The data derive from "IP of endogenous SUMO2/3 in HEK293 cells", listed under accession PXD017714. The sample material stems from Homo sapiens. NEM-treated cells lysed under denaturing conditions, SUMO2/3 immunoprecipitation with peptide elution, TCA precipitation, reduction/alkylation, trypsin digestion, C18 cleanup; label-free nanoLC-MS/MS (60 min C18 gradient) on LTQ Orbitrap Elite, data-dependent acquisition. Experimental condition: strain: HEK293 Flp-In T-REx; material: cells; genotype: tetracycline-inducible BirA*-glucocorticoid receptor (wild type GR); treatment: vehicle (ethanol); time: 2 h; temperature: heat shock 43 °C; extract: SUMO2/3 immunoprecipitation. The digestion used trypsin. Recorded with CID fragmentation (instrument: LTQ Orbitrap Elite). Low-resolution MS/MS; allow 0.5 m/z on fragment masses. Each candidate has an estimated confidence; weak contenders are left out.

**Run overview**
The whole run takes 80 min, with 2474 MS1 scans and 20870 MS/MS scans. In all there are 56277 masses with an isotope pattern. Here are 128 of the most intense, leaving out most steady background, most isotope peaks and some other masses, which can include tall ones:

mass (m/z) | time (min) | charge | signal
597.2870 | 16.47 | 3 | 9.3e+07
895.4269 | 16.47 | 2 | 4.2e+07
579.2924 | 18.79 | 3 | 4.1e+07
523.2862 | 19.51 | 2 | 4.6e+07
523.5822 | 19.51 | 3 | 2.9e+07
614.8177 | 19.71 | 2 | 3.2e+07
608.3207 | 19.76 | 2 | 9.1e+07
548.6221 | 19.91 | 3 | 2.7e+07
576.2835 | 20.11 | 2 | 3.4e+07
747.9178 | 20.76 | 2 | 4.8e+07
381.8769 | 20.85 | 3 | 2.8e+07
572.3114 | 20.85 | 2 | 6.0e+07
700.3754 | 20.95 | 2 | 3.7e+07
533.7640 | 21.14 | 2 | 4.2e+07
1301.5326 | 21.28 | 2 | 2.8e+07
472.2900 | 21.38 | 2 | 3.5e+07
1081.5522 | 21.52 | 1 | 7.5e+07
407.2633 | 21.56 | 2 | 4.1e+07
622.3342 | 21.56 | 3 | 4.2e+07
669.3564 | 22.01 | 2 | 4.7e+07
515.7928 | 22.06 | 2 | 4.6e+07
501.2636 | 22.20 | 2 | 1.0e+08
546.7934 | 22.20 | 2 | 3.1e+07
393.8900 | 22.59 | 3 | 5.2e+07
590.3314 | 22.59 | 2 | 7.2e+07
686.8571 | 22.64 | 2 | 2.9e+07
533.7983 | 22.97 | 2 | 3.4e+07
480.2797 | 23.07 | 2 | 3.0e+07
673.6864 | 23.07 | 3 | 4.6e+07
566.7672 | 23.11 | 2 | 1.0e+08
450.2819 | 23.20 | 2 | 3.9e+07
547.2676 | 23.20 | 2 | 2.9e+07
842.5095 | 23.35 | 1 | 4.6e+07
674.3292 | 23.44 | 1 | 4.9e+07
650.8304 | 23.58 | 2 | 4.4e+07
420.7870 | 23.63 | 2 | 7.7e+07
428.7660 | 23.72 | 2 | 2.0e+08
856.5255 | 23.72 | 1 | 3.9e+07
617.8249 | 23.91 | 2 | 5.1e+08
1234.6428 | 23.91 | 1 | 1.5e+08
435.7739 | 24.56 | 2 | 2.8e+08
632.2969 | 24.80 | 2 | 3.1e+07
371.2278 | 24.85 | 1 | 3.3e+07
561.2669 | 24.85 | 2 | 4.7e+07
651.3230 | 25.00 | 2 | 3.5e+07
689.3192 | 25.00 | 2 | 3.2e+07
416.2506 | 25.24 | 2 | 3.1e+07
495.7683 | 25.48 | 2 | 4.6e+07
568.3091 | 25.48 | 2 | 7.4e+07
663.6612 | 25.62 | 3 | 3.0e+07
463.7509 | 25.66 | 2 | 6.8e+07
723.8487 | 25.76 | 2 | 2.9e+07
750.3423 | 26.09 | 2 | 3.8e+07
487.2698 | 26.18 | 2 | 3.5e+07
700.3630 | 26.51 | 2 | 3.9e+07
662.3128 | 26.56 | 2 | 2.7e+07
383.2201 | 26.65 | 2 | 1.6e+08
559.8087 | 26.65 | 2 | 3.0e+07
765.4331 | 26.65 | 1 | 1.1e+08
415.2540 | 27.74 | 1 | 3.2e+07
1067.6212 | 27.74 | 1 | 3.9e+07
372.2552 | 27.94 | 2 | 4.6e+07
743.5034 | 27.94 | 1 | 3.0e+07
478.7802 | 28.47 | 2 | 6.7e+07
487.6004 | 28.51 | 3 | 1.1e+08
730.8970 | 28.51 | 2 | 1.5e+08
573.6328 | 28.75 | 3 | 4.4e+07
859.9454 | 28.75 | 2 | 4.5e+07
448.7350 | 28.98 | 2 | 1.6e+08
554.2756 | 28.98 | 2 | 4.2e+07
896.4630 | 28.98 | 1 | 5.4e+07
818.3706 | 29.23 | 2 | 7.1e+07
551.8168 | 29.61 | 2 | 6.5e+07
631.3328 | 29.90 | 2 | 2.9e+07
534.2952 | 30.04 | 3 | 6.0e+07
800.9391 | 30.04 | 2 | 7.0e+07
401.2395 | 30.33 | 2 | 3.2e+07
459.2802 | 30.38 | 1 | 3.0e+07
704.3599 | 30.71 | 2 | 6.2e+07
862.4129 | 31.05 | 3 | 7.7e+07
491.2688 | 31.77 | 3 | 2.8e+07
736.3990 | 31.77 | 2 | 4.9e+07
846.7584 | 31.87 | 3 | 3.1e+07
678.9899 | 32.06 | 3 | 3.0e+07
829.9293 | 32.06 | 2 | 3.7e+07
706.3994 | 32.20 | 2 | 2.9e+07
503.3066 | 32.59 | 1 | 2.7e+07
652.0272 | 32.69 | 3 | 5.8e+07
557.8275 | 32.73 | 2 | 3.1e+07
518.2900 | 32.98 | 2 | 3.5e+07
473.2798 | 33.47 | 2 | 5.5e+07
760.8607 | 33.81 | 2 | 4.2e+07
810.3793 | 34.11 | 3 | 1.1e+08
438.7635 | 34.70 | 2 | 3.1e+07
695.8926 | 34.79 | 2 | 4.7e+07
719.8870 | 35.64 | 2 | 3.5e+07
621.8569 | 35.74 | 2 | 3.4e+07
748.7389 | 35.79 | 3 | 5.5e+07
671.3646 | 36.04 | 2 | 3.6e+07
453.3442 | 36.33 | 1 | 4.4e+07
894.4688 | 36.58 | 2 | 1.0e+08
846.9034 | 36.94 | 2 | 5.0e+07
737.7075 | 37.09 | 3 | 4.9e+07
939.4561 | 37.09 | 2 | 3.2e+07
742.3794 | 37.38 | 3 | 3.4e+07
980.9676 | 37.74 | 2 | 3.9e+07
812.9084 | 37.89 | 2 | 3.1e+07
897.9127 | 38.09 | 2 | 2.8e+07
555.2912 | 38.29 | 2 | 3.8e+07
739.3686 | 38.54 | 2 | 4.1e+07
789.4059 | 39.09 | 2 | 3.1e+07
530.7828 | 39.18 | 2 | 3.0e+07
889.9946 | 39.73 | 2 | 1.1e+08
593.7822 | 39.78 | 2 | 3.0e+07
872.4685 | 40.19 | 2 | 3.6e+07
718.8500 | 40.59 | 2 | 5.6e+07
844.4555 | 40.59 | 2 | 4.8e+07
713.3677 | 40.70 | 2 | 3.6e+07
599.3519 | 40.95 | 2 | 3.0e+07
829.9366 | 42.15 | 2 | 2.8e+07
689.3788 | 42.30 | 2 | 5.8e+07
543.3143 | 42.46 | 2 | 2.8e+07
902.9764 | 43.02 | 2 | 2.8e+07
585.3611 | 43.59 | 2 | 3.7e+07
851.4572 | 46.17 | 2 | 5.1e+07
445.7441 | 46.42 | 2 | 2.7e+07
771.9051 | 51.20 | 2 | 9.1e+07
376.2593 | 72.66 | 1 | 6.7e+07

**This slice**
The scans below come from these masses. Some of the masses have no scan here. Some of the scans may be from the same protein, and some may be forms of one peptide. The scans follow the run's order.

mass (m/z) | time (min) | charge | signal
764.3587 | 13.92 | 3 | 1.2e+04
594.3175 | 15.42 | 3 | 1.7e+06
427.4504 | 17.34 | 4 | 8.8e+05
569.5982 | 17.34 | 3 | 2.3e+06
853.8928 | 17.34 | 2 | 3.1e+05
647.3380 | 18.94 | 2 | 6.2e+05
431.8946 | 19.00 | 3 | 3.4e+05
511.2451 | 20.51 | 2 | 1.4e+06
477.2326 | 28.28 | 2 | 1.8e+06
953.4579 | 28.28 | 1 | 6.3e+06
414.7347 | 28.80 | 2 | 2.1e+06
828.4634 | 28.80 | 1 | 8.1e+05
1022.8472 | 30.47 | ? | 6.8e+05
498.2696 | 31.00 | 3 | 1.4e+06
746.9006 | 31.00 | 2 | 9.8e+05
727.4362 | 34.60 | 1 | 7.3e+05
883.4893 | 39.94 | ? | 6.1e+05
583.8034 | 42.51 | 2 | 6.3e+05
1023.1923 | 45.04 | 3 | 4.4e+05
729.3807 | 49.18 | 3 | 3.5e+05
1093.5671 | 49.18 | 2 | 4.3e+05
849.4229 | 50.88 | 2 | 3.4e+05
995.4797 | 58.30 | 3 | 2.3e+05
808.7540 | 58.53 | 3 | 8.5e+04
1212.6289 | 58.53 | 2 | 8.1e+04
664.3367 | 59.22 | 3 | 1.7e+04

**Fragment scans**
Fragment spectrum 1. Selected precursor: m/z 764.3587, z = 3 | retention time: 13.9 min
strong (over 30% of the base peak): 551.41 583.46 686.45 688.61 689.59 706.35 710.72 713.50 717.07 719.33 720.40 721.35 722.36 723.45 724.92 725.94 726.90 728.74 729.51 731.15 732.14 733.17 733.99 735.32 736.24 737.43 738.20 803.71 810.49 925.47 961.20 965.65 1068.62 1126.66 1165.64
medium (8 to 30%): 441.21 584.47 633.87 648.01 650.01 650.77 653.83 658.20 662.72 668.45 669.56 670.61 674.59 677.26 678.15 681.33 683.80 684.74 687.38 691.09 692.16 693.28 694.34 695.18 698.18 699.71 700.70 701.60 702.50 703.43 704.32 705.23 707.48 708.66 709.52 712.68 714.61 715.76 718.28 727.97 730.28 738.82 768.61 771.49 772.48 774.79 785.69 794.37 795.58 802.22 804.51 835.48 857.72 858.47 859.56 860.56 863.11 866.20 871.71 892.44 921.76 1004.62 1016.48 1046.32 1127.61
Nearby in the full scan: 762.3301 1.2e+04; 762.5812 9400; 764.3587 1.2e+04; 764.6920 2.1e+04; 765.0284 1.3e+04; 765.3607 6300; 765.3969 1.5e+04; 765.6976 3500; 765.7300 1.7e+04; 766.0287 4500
Peak labels: {"583.46": "y11²⁺", "686.45": "b7", "687.38": "b7+i", "691.09": "y13²⁺", "771.49": "y7", "803.71": "y16²⁺", "858.47": "y8", "1068.62": "y10", "1165.64": "y11"}
Candidate: SSSSAEHPGASKPPISSSSM[Oxidation]TSR, probability 90%

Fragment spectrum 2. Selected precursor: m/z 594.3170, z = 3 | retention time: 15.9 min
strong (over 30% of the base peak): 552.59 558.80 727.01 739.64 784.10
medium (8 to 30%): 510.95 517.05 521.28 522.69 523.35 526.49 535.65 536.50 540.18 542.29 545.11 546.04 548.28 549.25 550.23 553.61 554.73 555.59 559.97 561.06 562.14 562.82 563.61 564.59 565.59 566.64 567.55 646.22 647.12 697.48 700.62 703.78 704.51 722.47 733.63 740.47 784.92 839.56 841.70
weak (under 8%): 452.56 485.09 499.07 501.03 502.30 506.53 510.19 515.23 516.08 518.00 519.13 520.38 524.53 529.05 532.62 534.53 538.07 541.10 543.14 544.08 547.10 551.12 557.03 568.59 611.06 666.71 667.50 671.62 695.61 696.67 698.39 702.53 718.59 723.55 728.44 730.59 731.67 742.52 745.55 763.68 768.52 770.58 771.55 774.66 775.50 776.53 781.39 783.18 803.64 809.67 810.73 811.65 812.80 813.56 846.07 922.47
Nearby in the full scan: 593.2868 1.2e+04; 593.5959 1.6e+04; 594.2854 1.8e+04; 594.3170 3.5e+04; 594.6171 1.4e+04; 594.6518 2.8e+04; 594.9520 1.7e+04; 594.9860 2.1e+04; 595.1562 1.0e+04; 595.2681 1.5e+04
Peak labels: {"697.48": "y6", "698.39": "y6+i", "739.64": "y14²⁺", "841.70": "y16²⁺"}
Candidate: VGM[Oxidation]ADANSPPKPLSKPR, probability 90%

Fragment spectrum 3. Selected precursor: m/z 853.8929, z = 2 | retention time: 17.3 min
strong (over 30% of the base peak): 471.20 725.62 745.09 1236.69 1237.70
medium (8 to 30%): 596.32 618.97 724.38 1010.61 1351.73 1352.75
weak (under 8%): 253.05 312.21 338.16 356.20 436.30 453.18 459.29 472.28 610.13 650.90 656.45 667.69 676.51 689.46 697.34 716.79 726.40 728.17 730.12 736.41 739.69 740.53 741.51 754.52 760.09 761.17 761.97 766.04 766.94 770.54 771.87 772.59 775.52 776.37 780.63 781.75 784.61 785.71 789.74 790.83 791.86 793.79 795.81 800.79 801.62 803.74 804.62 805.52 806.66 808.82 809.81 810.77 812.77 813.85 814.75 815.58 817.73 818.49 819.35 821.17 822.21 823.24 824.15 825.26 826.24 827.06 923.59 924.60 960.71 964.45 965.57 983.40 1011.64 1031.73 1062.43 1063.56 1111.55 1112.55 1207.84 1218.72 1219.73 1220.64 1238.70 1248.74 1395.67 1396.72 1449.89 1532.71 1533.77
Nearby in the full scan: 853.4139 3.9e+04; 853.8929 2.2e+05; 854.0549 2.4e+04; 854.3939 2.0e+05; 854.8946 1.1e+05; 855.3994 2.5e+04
Peak labels: {"312.21": "y2", "338.16": "b3-H2O", "356.20": "b3", "453.18": "b4-H2O", "459.29": "y3", "471.20": "b4", "472.28": "b4+i", "596.32": "y4", "618.97": "y10²⁺", "697.34": "b6", "724.38": "y5", "745.09": "y12²⁺", "923.59": "y7", "924.60": "y7+i", "983.40": "b9", "1010.61": "y8", "1011.64": "y8+i", "1111.55": "b10", "1112.55": "b10+i", "1236.69": "y10", "1237.70": "y10+i", "1351.73": "y11", "1352.75": "y11+i", "1395.67": "b12", "1396.72": "b12+i", "1532.71": "b13", "1533.77": "b13+i"}
Candidate: AFHDPESAQQHFHR, probability 99%

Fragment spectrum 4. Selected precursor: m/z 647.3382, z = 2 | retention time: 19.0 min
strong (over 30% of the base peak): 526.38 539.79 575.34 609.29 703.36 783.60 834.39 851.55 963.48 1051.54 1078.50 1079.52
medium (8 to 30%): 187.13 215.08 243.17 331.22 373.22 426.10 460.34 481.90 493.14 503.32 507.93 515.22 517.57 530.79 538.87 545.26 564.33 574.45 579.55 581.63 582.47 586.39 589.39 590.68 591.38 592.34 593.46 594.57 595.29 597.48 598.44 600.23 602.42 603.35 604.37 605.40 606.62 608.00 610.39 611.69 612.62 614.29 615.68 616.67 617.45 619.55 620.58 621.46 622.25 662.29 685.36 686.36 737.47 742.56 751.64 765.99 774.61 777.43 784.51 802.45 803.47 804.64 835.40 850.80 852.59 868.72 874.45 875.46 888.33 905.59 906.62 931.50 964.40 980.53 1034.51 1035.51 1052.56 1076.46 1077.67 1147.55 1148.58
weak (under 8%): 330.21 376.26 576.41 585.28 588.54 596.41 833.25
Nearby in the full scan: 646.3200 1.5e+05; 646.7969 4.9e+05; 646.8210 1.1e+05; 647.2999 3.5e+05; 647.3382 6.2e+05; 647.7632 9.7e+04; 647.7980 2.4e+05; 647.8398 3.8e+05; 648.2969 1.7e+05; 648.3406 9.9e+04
Peak labels: {"215.08": "a2", "243.17": "b2", "331.22": "y3", "526.38": "y9²⁺", "592.34": "y5-NH3", "593.46": "y5-NH3+i", "609.29": "y5", "610.39": "y5+i", "685.36": "b6", "737.47": "y6", "851.55": "y7", "852.59": "y7+i", "963.48": "b8", "964.40": "b8+i", "980.53": "y8", "1034.51": "b9", "1035.51": "b9+i", "1051.54": "y9", "1052.56": "y9+i", "1147.55": "b10", "1148.58": "b10+i"}
Candidate: IEAENKYDAIK, probability 99%

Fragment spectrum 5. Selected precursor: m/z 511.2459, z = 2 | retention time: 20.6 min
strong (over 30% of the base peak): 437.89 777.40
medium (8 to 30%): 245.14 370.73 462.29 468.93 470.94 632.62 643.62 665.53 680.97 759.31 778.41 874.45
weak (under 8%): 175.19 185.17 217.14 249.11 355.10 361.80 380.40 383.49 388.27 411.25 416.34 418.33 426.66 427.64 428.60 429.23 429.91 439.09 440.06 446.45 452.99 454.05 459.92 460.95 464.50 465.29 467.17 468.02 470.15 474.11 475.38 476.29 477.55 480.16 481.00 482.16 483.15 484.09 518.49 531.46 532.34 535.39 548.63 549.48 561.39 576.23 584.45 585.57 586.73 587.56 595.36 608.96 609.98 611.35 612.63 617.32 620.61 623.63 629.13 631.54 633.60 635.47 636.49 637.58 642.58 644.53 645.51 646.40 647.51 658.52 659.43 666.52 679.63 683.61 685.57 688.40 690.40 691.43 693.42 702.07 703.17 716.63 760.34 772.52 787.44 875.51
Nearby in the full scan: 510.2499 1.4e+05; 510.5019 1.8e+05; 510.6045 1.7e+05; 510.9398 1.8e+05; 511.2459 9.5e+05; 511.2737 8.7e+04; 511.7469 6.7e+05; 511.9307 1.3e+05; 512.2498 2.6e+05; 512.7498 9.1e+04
Peak labels: {"217.14": "a2", "245.14": "b2", "437.89": "y8²⁺", "561.39": "y5", "576.23": "b5", "690.40": "y6", "691.43": "y6+i", "759.31": "y7-H2O", "777.40": "y7", "778.41": "y7+i", "874.45": "y8"}
Candidate: FPSEDAVEK, probability 99%

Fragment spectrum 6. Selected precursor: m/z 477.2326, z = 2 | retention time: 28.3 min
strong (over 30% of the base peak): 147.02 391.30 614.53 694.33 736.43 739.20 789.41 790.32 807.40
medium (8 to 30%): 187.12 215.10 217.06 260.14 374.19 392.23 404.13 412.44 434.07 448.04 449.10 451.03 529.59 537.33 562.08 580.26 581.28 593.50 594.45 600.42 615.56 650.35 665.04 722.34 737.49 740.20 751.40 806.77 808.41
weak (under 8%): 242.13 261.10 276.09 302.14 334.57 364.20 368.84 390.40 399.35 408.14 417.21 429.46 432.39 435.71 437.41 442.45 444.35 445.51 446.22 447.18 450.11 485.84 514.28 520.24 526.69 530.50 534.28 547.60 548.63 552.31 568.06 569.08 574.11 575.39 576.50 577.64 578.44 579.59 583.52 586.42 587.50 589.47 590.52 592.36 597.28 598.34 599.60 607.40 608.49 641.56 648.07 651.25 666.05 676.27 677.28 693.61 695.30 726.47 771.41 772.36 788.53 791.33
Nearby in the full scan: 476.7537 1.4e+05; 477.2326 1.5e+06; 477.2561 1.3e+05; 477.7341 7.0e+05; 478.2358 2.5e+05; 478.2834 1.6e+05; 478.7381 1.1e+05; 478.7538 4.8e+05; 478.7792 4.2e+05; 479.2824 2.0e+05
Peak labels: {"147.02": "y1", "187.12": "a2", "215.10": "b2", "242.13": "y2-H2O", "260.14": "y2", "302.14": "b3", "374.19": "y3", "417.21": "b4", "520.24": "y4-NH3", "537.33": "y4", "580.26": "b5", "581.28": "b5+i", "676.27": "b6-H2O", "694.33": "b6", "695.30": "b6+i", "722.34": "y6-NH3", "739.20": "y6", "740.20": "y6+i", "789.41": "b7-H2O", "790.32": "b7-NH3", "791.33": "b7-NH3+i", "807.40": "b7", "808.41": "b7+i"}
Candidate: TLSDYNIQ, probability 99%

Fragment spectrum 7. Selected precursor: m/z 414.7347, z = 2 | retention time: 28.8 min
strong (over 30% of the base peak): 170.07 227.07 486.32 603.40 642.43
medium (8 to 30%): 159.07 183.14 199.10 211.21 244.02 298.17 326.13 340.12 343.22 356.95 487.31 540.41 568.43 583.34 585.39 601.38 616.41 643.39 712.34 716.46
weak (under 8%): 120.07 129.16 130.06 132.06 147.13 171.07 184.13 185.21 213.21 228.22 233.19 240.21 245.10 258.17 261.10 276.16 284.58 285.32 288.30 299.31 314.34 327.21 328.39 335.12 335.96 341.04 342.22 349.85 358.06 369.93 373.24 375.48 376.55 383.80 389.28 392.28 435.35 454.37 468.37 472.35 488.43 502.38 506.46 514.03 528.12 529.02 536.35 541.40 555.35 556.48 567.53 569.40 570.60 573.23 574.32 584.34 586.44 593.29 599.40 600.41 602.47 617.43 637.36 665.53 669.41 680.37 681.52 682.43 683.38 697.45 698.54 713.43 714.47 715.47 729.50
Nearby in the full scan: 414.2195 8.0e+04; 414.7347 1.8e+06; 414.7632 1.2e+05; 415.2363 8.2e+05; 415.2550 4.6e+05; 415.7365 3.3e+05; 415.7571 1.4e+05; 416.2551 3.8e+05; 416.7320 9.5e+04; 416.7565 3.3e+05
Peak labels: {"129.16": "y1-H2O", "147.13": "y1", "244.02": "b2 or y4²⁺", "258.17": "y2-H2O", "276.16": "y2", "326.13": "b3-NH3", "343.22": "b3", "389.28": "y3", "486.32": "y4", "487.31": "y4+i", "568.43": "y5-NH3", "569.40": "y5-NH3+i", "585.39": "y5", "586.44": "y5+i", "642.43": "y6", "643.39": "y6+i", "682.43": "b6", "683.38": "b6+i"}
Candidate: WGVPIEK, probability 90%; alternatively M[Oxidation]LQPVPK, probability 5%
The evidence is split between these peptides.

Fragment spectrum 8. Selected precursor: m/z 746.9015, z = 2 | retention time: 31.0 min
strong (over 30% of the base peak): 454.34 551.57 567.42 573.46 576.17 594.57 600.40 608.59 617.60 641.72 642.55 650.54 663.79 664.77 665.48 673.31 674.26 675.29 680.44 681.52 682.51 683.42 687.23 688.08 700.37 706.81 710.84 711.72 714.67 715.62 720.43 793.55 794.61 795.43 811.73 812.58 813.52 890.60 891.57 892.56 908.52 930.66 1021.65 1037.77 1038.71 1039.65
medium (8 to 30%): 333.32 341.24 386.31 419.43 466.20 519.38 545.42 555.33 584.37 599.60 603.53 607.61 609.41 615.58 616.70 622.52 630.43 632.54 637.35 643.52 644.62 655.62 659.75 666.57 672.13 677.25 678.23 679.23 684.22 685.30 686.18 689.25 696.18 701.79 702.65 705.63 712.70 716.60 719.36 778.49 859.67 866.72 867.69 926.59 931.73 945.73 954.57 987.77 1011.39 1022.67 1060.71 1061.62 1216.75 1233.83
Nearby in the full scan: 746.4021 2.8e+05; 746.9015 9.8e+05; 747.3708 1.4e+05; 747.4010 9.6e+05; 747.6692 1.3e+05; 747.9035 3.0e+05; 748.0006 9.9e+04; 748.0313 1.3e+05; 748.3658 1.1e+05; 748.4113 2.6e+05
Peak labels: {"454.34": "y4", "551.57": "y10²⁺", "567.42": "y5", "680.44": "y6", "681.52": "y6+i", "682.51": "y12²⁺", "700.37": "b6", "793.55": "y7", "794.61": "y7+i", "908.52": "b8-H2O", "926.59": "b8", "930.66": "y8", "931.73": "y8+i", "987.77": "y9", "1216.75": "y11"}
Candidate: EFDNGHLLLGHLK, probability 99%

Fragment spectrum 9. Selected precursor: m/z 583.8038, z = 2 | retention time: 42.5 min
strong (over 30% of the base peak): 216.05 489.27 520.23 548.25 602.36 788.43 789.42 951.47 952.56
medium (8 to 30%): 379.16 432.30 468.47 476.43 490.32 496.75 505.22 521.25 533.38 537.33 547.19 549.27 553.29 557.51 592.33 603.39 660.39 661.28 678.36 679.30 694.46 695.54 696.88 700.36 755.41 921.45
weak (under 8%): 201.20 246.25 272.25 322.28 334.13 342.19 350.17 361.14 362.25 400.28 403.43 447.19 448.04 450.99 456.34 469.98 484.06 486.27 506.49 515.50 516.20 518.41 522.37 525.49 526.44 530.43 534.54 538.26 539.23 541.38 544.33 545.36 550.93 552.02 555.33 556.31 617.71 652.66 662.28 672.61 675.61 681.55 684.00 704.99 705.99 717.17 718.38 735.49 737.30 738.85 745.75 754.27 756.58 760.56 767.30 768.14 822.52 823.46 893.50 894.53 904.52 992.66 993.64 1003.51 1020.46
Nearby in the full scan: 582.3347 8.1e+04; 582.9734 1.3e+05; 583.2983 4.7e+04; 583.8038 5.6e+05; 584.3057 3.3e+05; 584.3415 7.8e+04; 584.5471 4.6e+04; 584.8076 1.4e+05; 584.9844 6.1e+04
Peak labels: {"216.05": "b2", "246.25": "y2", "361.14": "b3-H2O", "379.16": "b3", "432.30": "y3", "476.43": "y7²⁺", "489.27": "y4", "490.32": "y4+i", "533.38": "y8²⁺", "547.19": "b4-H2O", "548.25": "b4-NH3", "549.27": "b4-NH3+i", "602.36": "y5", "603.39": "y5+i", "660.39": "b5-H2O", "661.28": "b5-NH3", "662.28": "b5-NH3+i", "678.36": "b5", "718.38": "b6-NH3", "788.43": "y6", "789.42": "y6+i", "921.45": "b7", "951.47": "y7", "952.56": "y7+i", "1003.51": "b8-NH3", "1020.46": "b8"}
Candidate: TNYWIGWVK, probability 99%

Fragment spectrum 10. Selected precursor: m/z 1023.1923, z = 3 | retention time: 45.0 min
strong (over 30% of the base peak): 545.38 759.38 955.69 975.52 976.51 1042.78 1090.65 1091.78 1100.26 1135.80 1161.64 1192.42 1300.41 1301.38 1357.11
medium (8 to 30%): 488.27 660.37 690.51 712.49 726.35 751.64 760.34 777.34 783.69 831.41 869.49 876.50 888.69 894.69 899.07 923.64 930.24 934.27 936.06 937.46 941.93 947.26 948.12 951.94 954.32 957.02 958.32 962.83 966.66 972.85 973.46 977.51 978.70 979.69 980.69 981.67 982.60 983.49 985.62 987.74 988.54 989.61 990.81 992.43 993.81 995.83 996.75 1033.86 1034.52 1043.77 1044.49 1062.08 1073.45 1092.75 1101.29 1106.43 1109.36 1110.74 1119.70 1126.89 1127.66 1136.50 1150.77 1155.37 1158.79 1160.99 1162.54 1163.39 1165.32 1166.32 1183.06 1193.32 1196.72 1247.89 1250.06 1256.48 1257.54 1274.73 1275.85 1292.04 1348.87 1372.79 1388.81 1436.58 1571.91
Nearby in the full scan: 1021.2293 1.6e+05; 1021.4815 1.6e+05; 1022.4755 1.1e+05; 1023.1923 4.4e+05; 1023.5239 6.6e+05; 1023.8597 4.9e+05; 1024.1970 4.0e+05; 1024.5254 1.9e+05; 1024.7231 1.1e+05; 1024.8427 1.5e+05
Peak labels: {"545.38": "y4", "660.37": "y5", "751.64": "y13²⁺", "759.38": "y6", "760.34": "y6+i", "869.49": "b8", "937.46": "y16²⁺", "954.32": "b17²⁺", "975.52": "y8", "976.51": "y8+i", "989.61": "b18²⁺", "1042.78": "y18²⁺", "1090.65": "y9 or b20²⁺", "1100.26": "y19²⁺", "1135.80": "y20²⁺", "1155.37": "b21²⁺", "1161.64": "y10", "1162.54": "y10+i", "1192.42": "y21²⁺", "1274.73": "y11", "1300.41": "y23²⁺", "1357.11": "y24²⁺", "1388.81": "y12"}
Candidate: INQLSELADPLKDELNLADSEVDNQKR, probability 99%

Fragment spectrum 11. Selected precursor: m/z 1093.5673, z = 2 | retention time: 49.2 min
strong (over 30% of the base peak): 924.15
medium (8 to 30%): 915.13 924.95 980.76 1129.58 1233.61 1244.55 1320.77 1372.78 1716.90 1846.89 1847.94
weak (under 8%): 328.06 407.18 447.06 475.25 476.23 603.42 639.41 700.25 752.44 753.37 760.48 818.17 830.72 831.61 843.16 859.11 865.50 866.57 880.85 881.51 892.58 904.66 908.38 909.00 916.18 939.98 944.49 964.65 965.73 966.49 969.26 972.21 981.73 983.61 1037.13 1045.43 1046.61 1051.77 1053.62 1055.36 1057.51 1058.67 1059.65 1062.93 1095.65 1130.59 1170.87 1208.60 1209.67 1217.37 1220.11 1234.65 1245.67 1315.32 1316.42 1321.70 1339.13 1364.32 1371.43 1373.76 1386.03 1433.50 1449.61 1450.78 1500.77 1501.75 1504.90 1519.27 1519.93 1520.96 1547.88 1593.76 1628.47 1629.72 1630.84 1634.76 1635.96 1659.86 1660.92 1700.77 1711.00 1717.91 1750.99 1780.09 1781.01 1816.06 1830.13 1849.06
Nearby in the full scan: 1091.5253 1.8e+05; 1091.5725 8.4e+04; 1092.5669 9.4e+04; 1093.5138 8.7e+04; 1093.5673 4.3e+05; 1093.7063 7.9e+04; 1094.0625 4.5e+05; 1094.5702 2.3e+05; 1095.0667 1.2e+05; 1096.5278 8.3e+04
Peak labels: {"476.23": "y4", "752.44": "y6", "753.37": "y6+i", "865.50": "y7", "915.13": "y15-H2O²⁺", "924.15": "y15²⁺", "966.49": "y8", "980.76": "y16²⁺", "1057.51": "b9", "1058.67": "b9+i", "1129.58": "y9", "1130.59": "y9+i", "1244.55": "y10", "1245.67": "y10+i", "1321.70": "b11", "1372.78": "y11", "1373.76": "y11+i", "1501.75": "y12-H2O", "1547.88": "b13", "1634.76": "y13", "1711.00": "b14", "1846.89": "y15", "1847.94": "y15+i"}
Candidate: LLIPDDFKDYTLLYEEAK, probability 99%

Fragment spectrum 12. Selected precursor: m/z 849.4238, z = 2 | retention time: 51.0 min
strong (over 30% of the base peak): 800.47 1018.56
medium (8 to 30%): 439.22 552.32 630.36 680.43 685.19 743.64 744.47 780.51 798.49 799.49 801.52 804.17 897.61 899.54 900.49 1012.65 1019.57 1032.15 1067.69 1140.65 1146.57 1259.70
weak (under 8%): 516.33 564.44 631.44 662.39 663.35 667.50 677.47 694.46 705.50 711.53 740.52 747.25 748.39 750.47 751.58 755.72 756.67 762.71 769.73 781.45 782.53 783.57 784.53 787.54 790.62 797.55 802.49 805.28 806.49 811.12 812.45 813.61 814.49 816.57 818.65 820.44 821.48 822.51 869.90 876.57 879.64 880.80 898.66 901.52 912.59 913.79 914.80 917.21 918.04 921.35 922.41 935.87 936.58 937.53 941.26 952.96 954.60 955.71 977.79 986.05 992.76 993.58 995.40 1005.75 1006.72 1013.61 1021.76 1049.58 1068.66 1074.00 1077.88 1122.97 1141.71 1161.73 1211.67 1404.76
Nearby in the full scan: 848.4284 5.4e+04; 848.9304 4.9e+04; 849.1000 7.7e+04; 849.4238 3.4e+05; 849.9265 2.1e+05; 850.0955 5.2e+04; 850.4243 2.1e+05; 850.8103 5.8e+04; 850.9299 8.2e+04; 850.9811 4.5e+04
Peak labels: {"439.22": "b3", "552.32": "b4", "630.36": "y10²⁺", "662.39": "b5-H2O", "663.35": "b5-NH3", "677.47": "y5", "680.43": "b5", "1018.56": "y8", "1019.57": "y8+i", "1146.57": "y9", "1259.70": "y10"}
Candidate: YFQLQPMLLEMER, probability 99%

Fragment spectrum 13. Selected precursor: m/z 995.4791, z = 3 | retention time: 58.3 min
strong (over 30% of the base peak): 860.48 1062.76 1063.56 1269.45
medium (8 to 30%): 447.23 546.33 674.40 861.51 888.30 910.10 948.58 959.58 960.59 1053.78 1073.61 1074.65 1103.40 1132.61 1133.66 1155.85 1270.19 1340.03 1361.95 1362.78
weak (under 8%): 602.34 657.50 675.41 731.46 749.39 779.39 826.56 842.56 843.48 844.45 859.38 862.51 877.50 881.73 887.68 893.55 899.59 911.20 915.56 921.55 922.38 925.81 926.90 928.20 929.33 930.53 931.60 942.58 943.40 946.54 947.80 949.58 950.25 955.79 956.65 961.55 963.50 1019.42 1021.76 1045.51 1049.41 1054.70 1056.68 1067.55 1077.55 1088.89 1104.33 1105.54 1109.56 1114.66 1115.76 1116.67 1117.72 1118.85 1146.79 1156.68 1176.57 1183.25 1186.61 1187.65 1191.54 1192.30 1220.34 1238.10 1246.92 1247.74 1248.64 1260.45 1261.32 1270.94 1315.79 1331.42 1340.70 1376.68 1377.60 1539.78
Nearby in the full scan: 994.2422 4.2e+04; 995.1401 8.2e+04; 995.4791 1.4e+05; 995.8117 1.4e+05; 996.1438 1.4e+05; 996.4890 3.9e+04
Peak labels: {"447.23": "y4", "546.33": "y5", "602.34": "b6", "674.40": "y6", "675.41": "y6+i", "749.39": "b7", "843.48": "y7-NH3", "844.45": "y7-NH3+i", "860.48": "y7", "861.51": "y7+i", "877.50": "b8", "930.53": "b9-H2O", "931.60": "b9-H2O+i", "948.58": "b9", "949.58": "b9+i", "959.58": "y8", "960.59": "y8+i", "1053.78": "b19-H2O²⁺ or y18²⁺", "1062.76": "b19²⁺", "1073.61": "y9", "1074.65": "y9+i", "1132.61": "b11", "1133.66": "b11+i", "1155.85": "b20²⁺", "1186.61": "y10", "1187.65": "y10+i", "1247.74": "b12", "1248.64": "b12+i", "1269.45": "b22²⁺", "1315.79": "y11", "1340.03": "y23²⁺", "1361.95": "b24²⁺", "1376.68": "b13", "1377.60": "b13+i", "1539.78": "b14"}
Candidate: GFTPAQFQAALDEYEELNVWQVNASR as its M+1 isotope, probability 85%

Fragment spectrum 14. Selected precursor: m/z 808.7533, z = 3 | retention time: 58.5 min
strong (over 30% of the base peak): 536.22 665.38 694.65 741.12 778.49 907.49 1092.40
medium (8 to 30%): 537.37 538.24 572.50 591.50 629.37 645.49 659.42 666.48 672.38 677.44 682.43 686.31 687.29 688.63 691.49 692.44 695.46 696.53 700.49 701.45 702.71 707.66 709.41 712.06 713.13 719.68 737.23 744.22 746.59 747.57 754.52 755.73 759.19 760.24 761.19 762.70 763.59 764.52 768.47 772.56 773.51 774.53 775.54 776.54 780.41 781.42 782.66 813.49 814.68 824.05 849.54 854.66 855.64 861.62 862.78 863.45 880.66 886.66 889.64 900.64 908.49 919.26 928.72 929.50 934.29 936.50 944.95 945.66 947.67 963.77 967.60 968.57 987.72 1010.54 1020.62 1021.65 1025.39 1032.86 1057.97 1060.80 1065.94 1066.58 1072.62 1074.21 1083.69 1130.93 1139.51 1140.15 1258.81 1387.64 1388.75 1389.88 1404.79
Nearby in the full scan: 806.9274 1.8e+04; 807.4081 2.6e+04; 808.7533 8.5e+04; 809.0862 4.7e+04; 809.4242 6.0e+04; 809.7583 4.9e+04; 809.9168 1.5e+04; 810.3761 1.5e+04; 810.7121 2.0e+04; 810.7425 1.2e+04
Peak labels: {"536.22": "y4", "537.37": "y4+i", "629.37": "b12²⁺", "665.38": "y5", "666.48": "y5+i", "682.43": "b6-H2O", "700.49": "b6", "701.45": "b6+i", "778.49": "y6", "813.49": "b7", "824.05": "b15²⁺", "880.66": "b16²⁺", "900.64": "b8", "907.49": "y7", "908.49": "y7+i", "1020.62": "y8", "1021.65": "y8+i", "1072.62": "b10", "1092.40": "y19²⁺", "1404.79": "b13"}
Candidate: QIPFTILSGDQGFLELENQFK, probability 99%

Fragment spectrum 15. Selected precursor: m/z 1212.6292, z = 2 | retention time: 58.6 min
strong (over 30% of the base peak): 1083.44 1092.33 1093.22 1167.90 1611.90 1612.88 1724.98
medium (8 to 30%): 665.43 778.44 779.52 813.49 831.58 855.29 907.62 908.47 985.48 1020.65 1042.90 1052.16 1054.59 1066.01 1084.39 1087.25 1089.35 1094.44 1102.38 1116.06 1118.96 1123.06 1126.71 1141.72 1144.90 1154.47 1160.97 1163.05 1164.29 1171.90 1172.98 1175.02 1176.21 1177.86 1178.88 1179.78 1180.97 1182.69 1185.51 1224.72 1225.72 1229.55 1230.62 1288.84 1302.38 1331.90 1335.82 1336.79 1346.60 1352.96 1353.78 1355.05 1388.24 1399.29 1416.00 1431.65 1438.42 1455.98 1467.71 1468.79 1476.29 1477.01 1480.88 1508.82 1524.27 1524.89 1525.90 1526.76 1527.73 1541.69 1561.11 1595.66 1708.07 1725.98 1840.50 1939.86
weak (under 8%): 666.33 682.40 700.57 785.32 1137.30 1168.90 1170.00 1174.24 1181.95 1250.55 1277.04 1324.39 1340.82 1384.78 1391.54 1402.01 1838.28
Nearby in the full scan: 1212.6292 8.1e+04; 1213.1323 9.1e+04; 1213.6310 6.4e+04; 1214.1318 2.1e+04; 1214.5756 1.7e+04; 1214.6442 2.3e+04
The same neutral mass as scan 14, at another charge and at about the same time. Shared peaks include scan 14's b6, b7, y5, y6, y7, y8 and y19²⁺.
Peak labels: {"665.43": "y5", "666.33": "y5+i", "682.40": "b6-H2O", "700.57": "b6", "778.44": "y6", "813.49": "b7", "907.62": "y7", "908.47": "y7+i", "1020.65": "y8", "1054.59": "b10-H2O", "1083.44": "y19-H2O²⁺", "1092.33": "y19²⁺", "1167.90": "y9", "1168.90": "y9+i", "1182.69": "b11-H2O", "1224.72": "y10", "1225.72": "y10+i", "1335.82": "y11-NH3", "1336.79": "y11-NH3+i", "1467.71": "y12", "1468.79": "y12+i", "1524.89": "y13", "1611.90": "y14", "1612.88": "y14+i", "1724.98": "y15", "1725.98": "y15+i"}
Candidate: QIPFTILSGDQGFLELENQFK, probability 99%

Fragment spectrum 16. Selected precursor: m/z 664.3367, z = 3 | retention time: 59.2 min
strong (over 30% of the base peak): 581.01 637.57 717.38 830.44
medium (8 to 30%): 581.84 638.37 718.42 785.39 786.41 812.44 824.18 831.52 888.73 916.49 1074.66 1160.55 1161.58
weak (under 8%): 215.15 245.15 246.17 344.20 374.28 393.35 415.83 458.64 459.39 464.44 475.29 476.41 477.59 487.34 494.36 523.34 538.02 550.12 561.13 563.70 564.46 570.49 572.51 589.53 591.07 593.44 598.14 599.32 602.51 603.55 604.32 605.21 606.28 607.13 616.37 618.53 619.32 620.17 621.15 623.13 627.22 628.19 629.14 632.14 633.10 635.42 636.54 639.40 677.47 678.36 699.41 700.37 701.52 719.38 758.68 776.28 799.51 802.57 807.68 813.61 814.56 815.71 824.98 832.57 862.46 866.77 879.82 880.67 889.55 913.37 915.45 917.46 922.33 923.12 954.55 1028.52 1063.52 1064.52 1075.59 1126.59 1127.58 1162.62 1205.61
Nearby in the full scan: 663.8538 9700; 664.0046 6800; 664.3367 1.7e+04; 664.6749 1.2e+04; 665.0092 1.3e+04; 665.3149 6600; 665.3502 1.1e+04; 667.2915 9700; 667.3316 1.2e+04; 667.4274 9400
Peak labels: {"215.15": "b2", "246.17": "y2", "475.29": "y4", "476.41": "y4+i", "581.01": "y9²⁺", "637.57": "y10²⁺", "638.37": "y5", "639.40": "y5+i", "699.41": "b6-H2O", "700.37": "b6-H2O+i", "717.38": "b6", "718.42": "b6+i", "785.39": "y6", "786.41": "y6+i", "812.44": "b7-H2O", "813.61": "b7-H2O+i", "824.18": "y13²⁺", "830.44": "b7", "831.52": "b7+i", "888.73": "y14²⁺", "916.49": "y7", "917.46": "y7+i", "1063.52": "y8", "1064.52": "y8+i", "1074.66": "b9", "1075.59": "b9+i", "1160.55": "y9", "1161.58": "y9+i", "1205.61": "b10"}
Candidate: TLEPYILPFMFYNDVK as its M+1 isotope, probability 80%

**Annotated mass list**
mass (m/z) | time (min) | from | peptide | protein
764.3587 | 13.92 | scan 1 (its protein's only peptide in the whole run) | SSSSAEHPGASKPPISSSSM[Oxidation]TSR | MITF (rests on one peptide)
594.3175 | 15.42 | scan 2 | VGM[Oxidation]ADANSPPKPLSKPR | DNMT1
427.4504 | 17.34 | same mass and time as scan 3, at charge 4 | AFHDPESAQQHFHR | ZNF451
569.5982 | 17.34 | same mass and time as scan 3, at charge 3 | AFHDPESAQQHFHR | ZNF451
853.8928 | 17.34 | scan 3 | AFHDPESAQQHFHR | ZNF451
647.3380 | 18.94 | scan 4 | IEAENKYDAIK | SMC6
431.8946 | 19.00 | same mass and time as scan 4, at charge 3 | IEAENKYDAIK | SMC6
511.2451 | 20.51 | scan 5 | FPSEDAVEK | ZNF451
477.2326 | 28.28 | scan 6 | TLSDYNIQ | UBA52 (or a close relative)
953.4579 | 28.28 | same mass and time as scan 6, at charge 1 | TLSDYNIQ | UBA52 (or a close relative)
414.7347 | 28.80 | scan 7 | WGVPIEK | -
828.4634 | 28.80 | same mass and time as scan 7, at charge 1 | WGVPIEK | -
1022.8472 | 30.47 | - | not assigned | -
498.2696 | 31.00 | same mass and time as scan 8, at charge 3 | EFDNGHLLLGHLK | ZNF451
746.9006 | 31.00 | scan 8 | EFDNGHLLLGHLK | ZNF451
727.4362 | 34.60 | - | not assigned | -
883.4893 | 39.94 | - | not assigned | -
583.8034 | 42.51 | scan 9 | TNYWIGWVK | -
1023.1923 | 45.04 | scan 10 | INQLSELADPLKDELNLADSEVDNQKR | SMC6
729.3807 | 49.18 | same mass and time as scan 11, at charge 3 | LLIPDDFKDYTLLYEEAK | KCTD1
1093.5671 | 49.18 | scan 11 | LLIPDDFKDYTLLYEEAK | KCTD1
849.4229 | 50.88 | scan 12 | YFQLQPMLLEMER | KCTD1
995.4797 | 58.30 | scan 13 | GFTPAQFQAALDEYEELNVWQVNASR as its M+1 isotope | MCM7
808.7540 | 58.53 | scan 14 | QIPFTILSGDQGFLELENQFK | ZNF451
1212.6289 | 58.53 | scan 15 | QIPFTILSGDQGFLELENQFK | ZNF451
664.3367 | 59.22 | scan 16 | TLEPYILPFMFYNDVK as its M+1 isotope (uncertain) | SMCHD1, if the peptide is right

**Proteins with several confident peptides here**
- Scans 3, 5, 8, 14 and 15: 4 peptides of E3 SUMO-protein ligase ZNF451 (ZNF451, Q9Y4E5). These scans cover residues 179-191, 480-488, 797-810 and 972-992 of its 1061 residues.
- Scans 4 and 10: 2 peptides of Structural maintenance of chromosomes protein 6 (SMC6, Q96SB8). These scans cover residues 774-784 and 787-813 of its 1091 residues.
- Scans 11 and 12: 2 peptides of BTB/POZ domain-containing protein KCTD1 (KCTD1, Q719H9). These scans cover residues 96-126 of its 257 residues.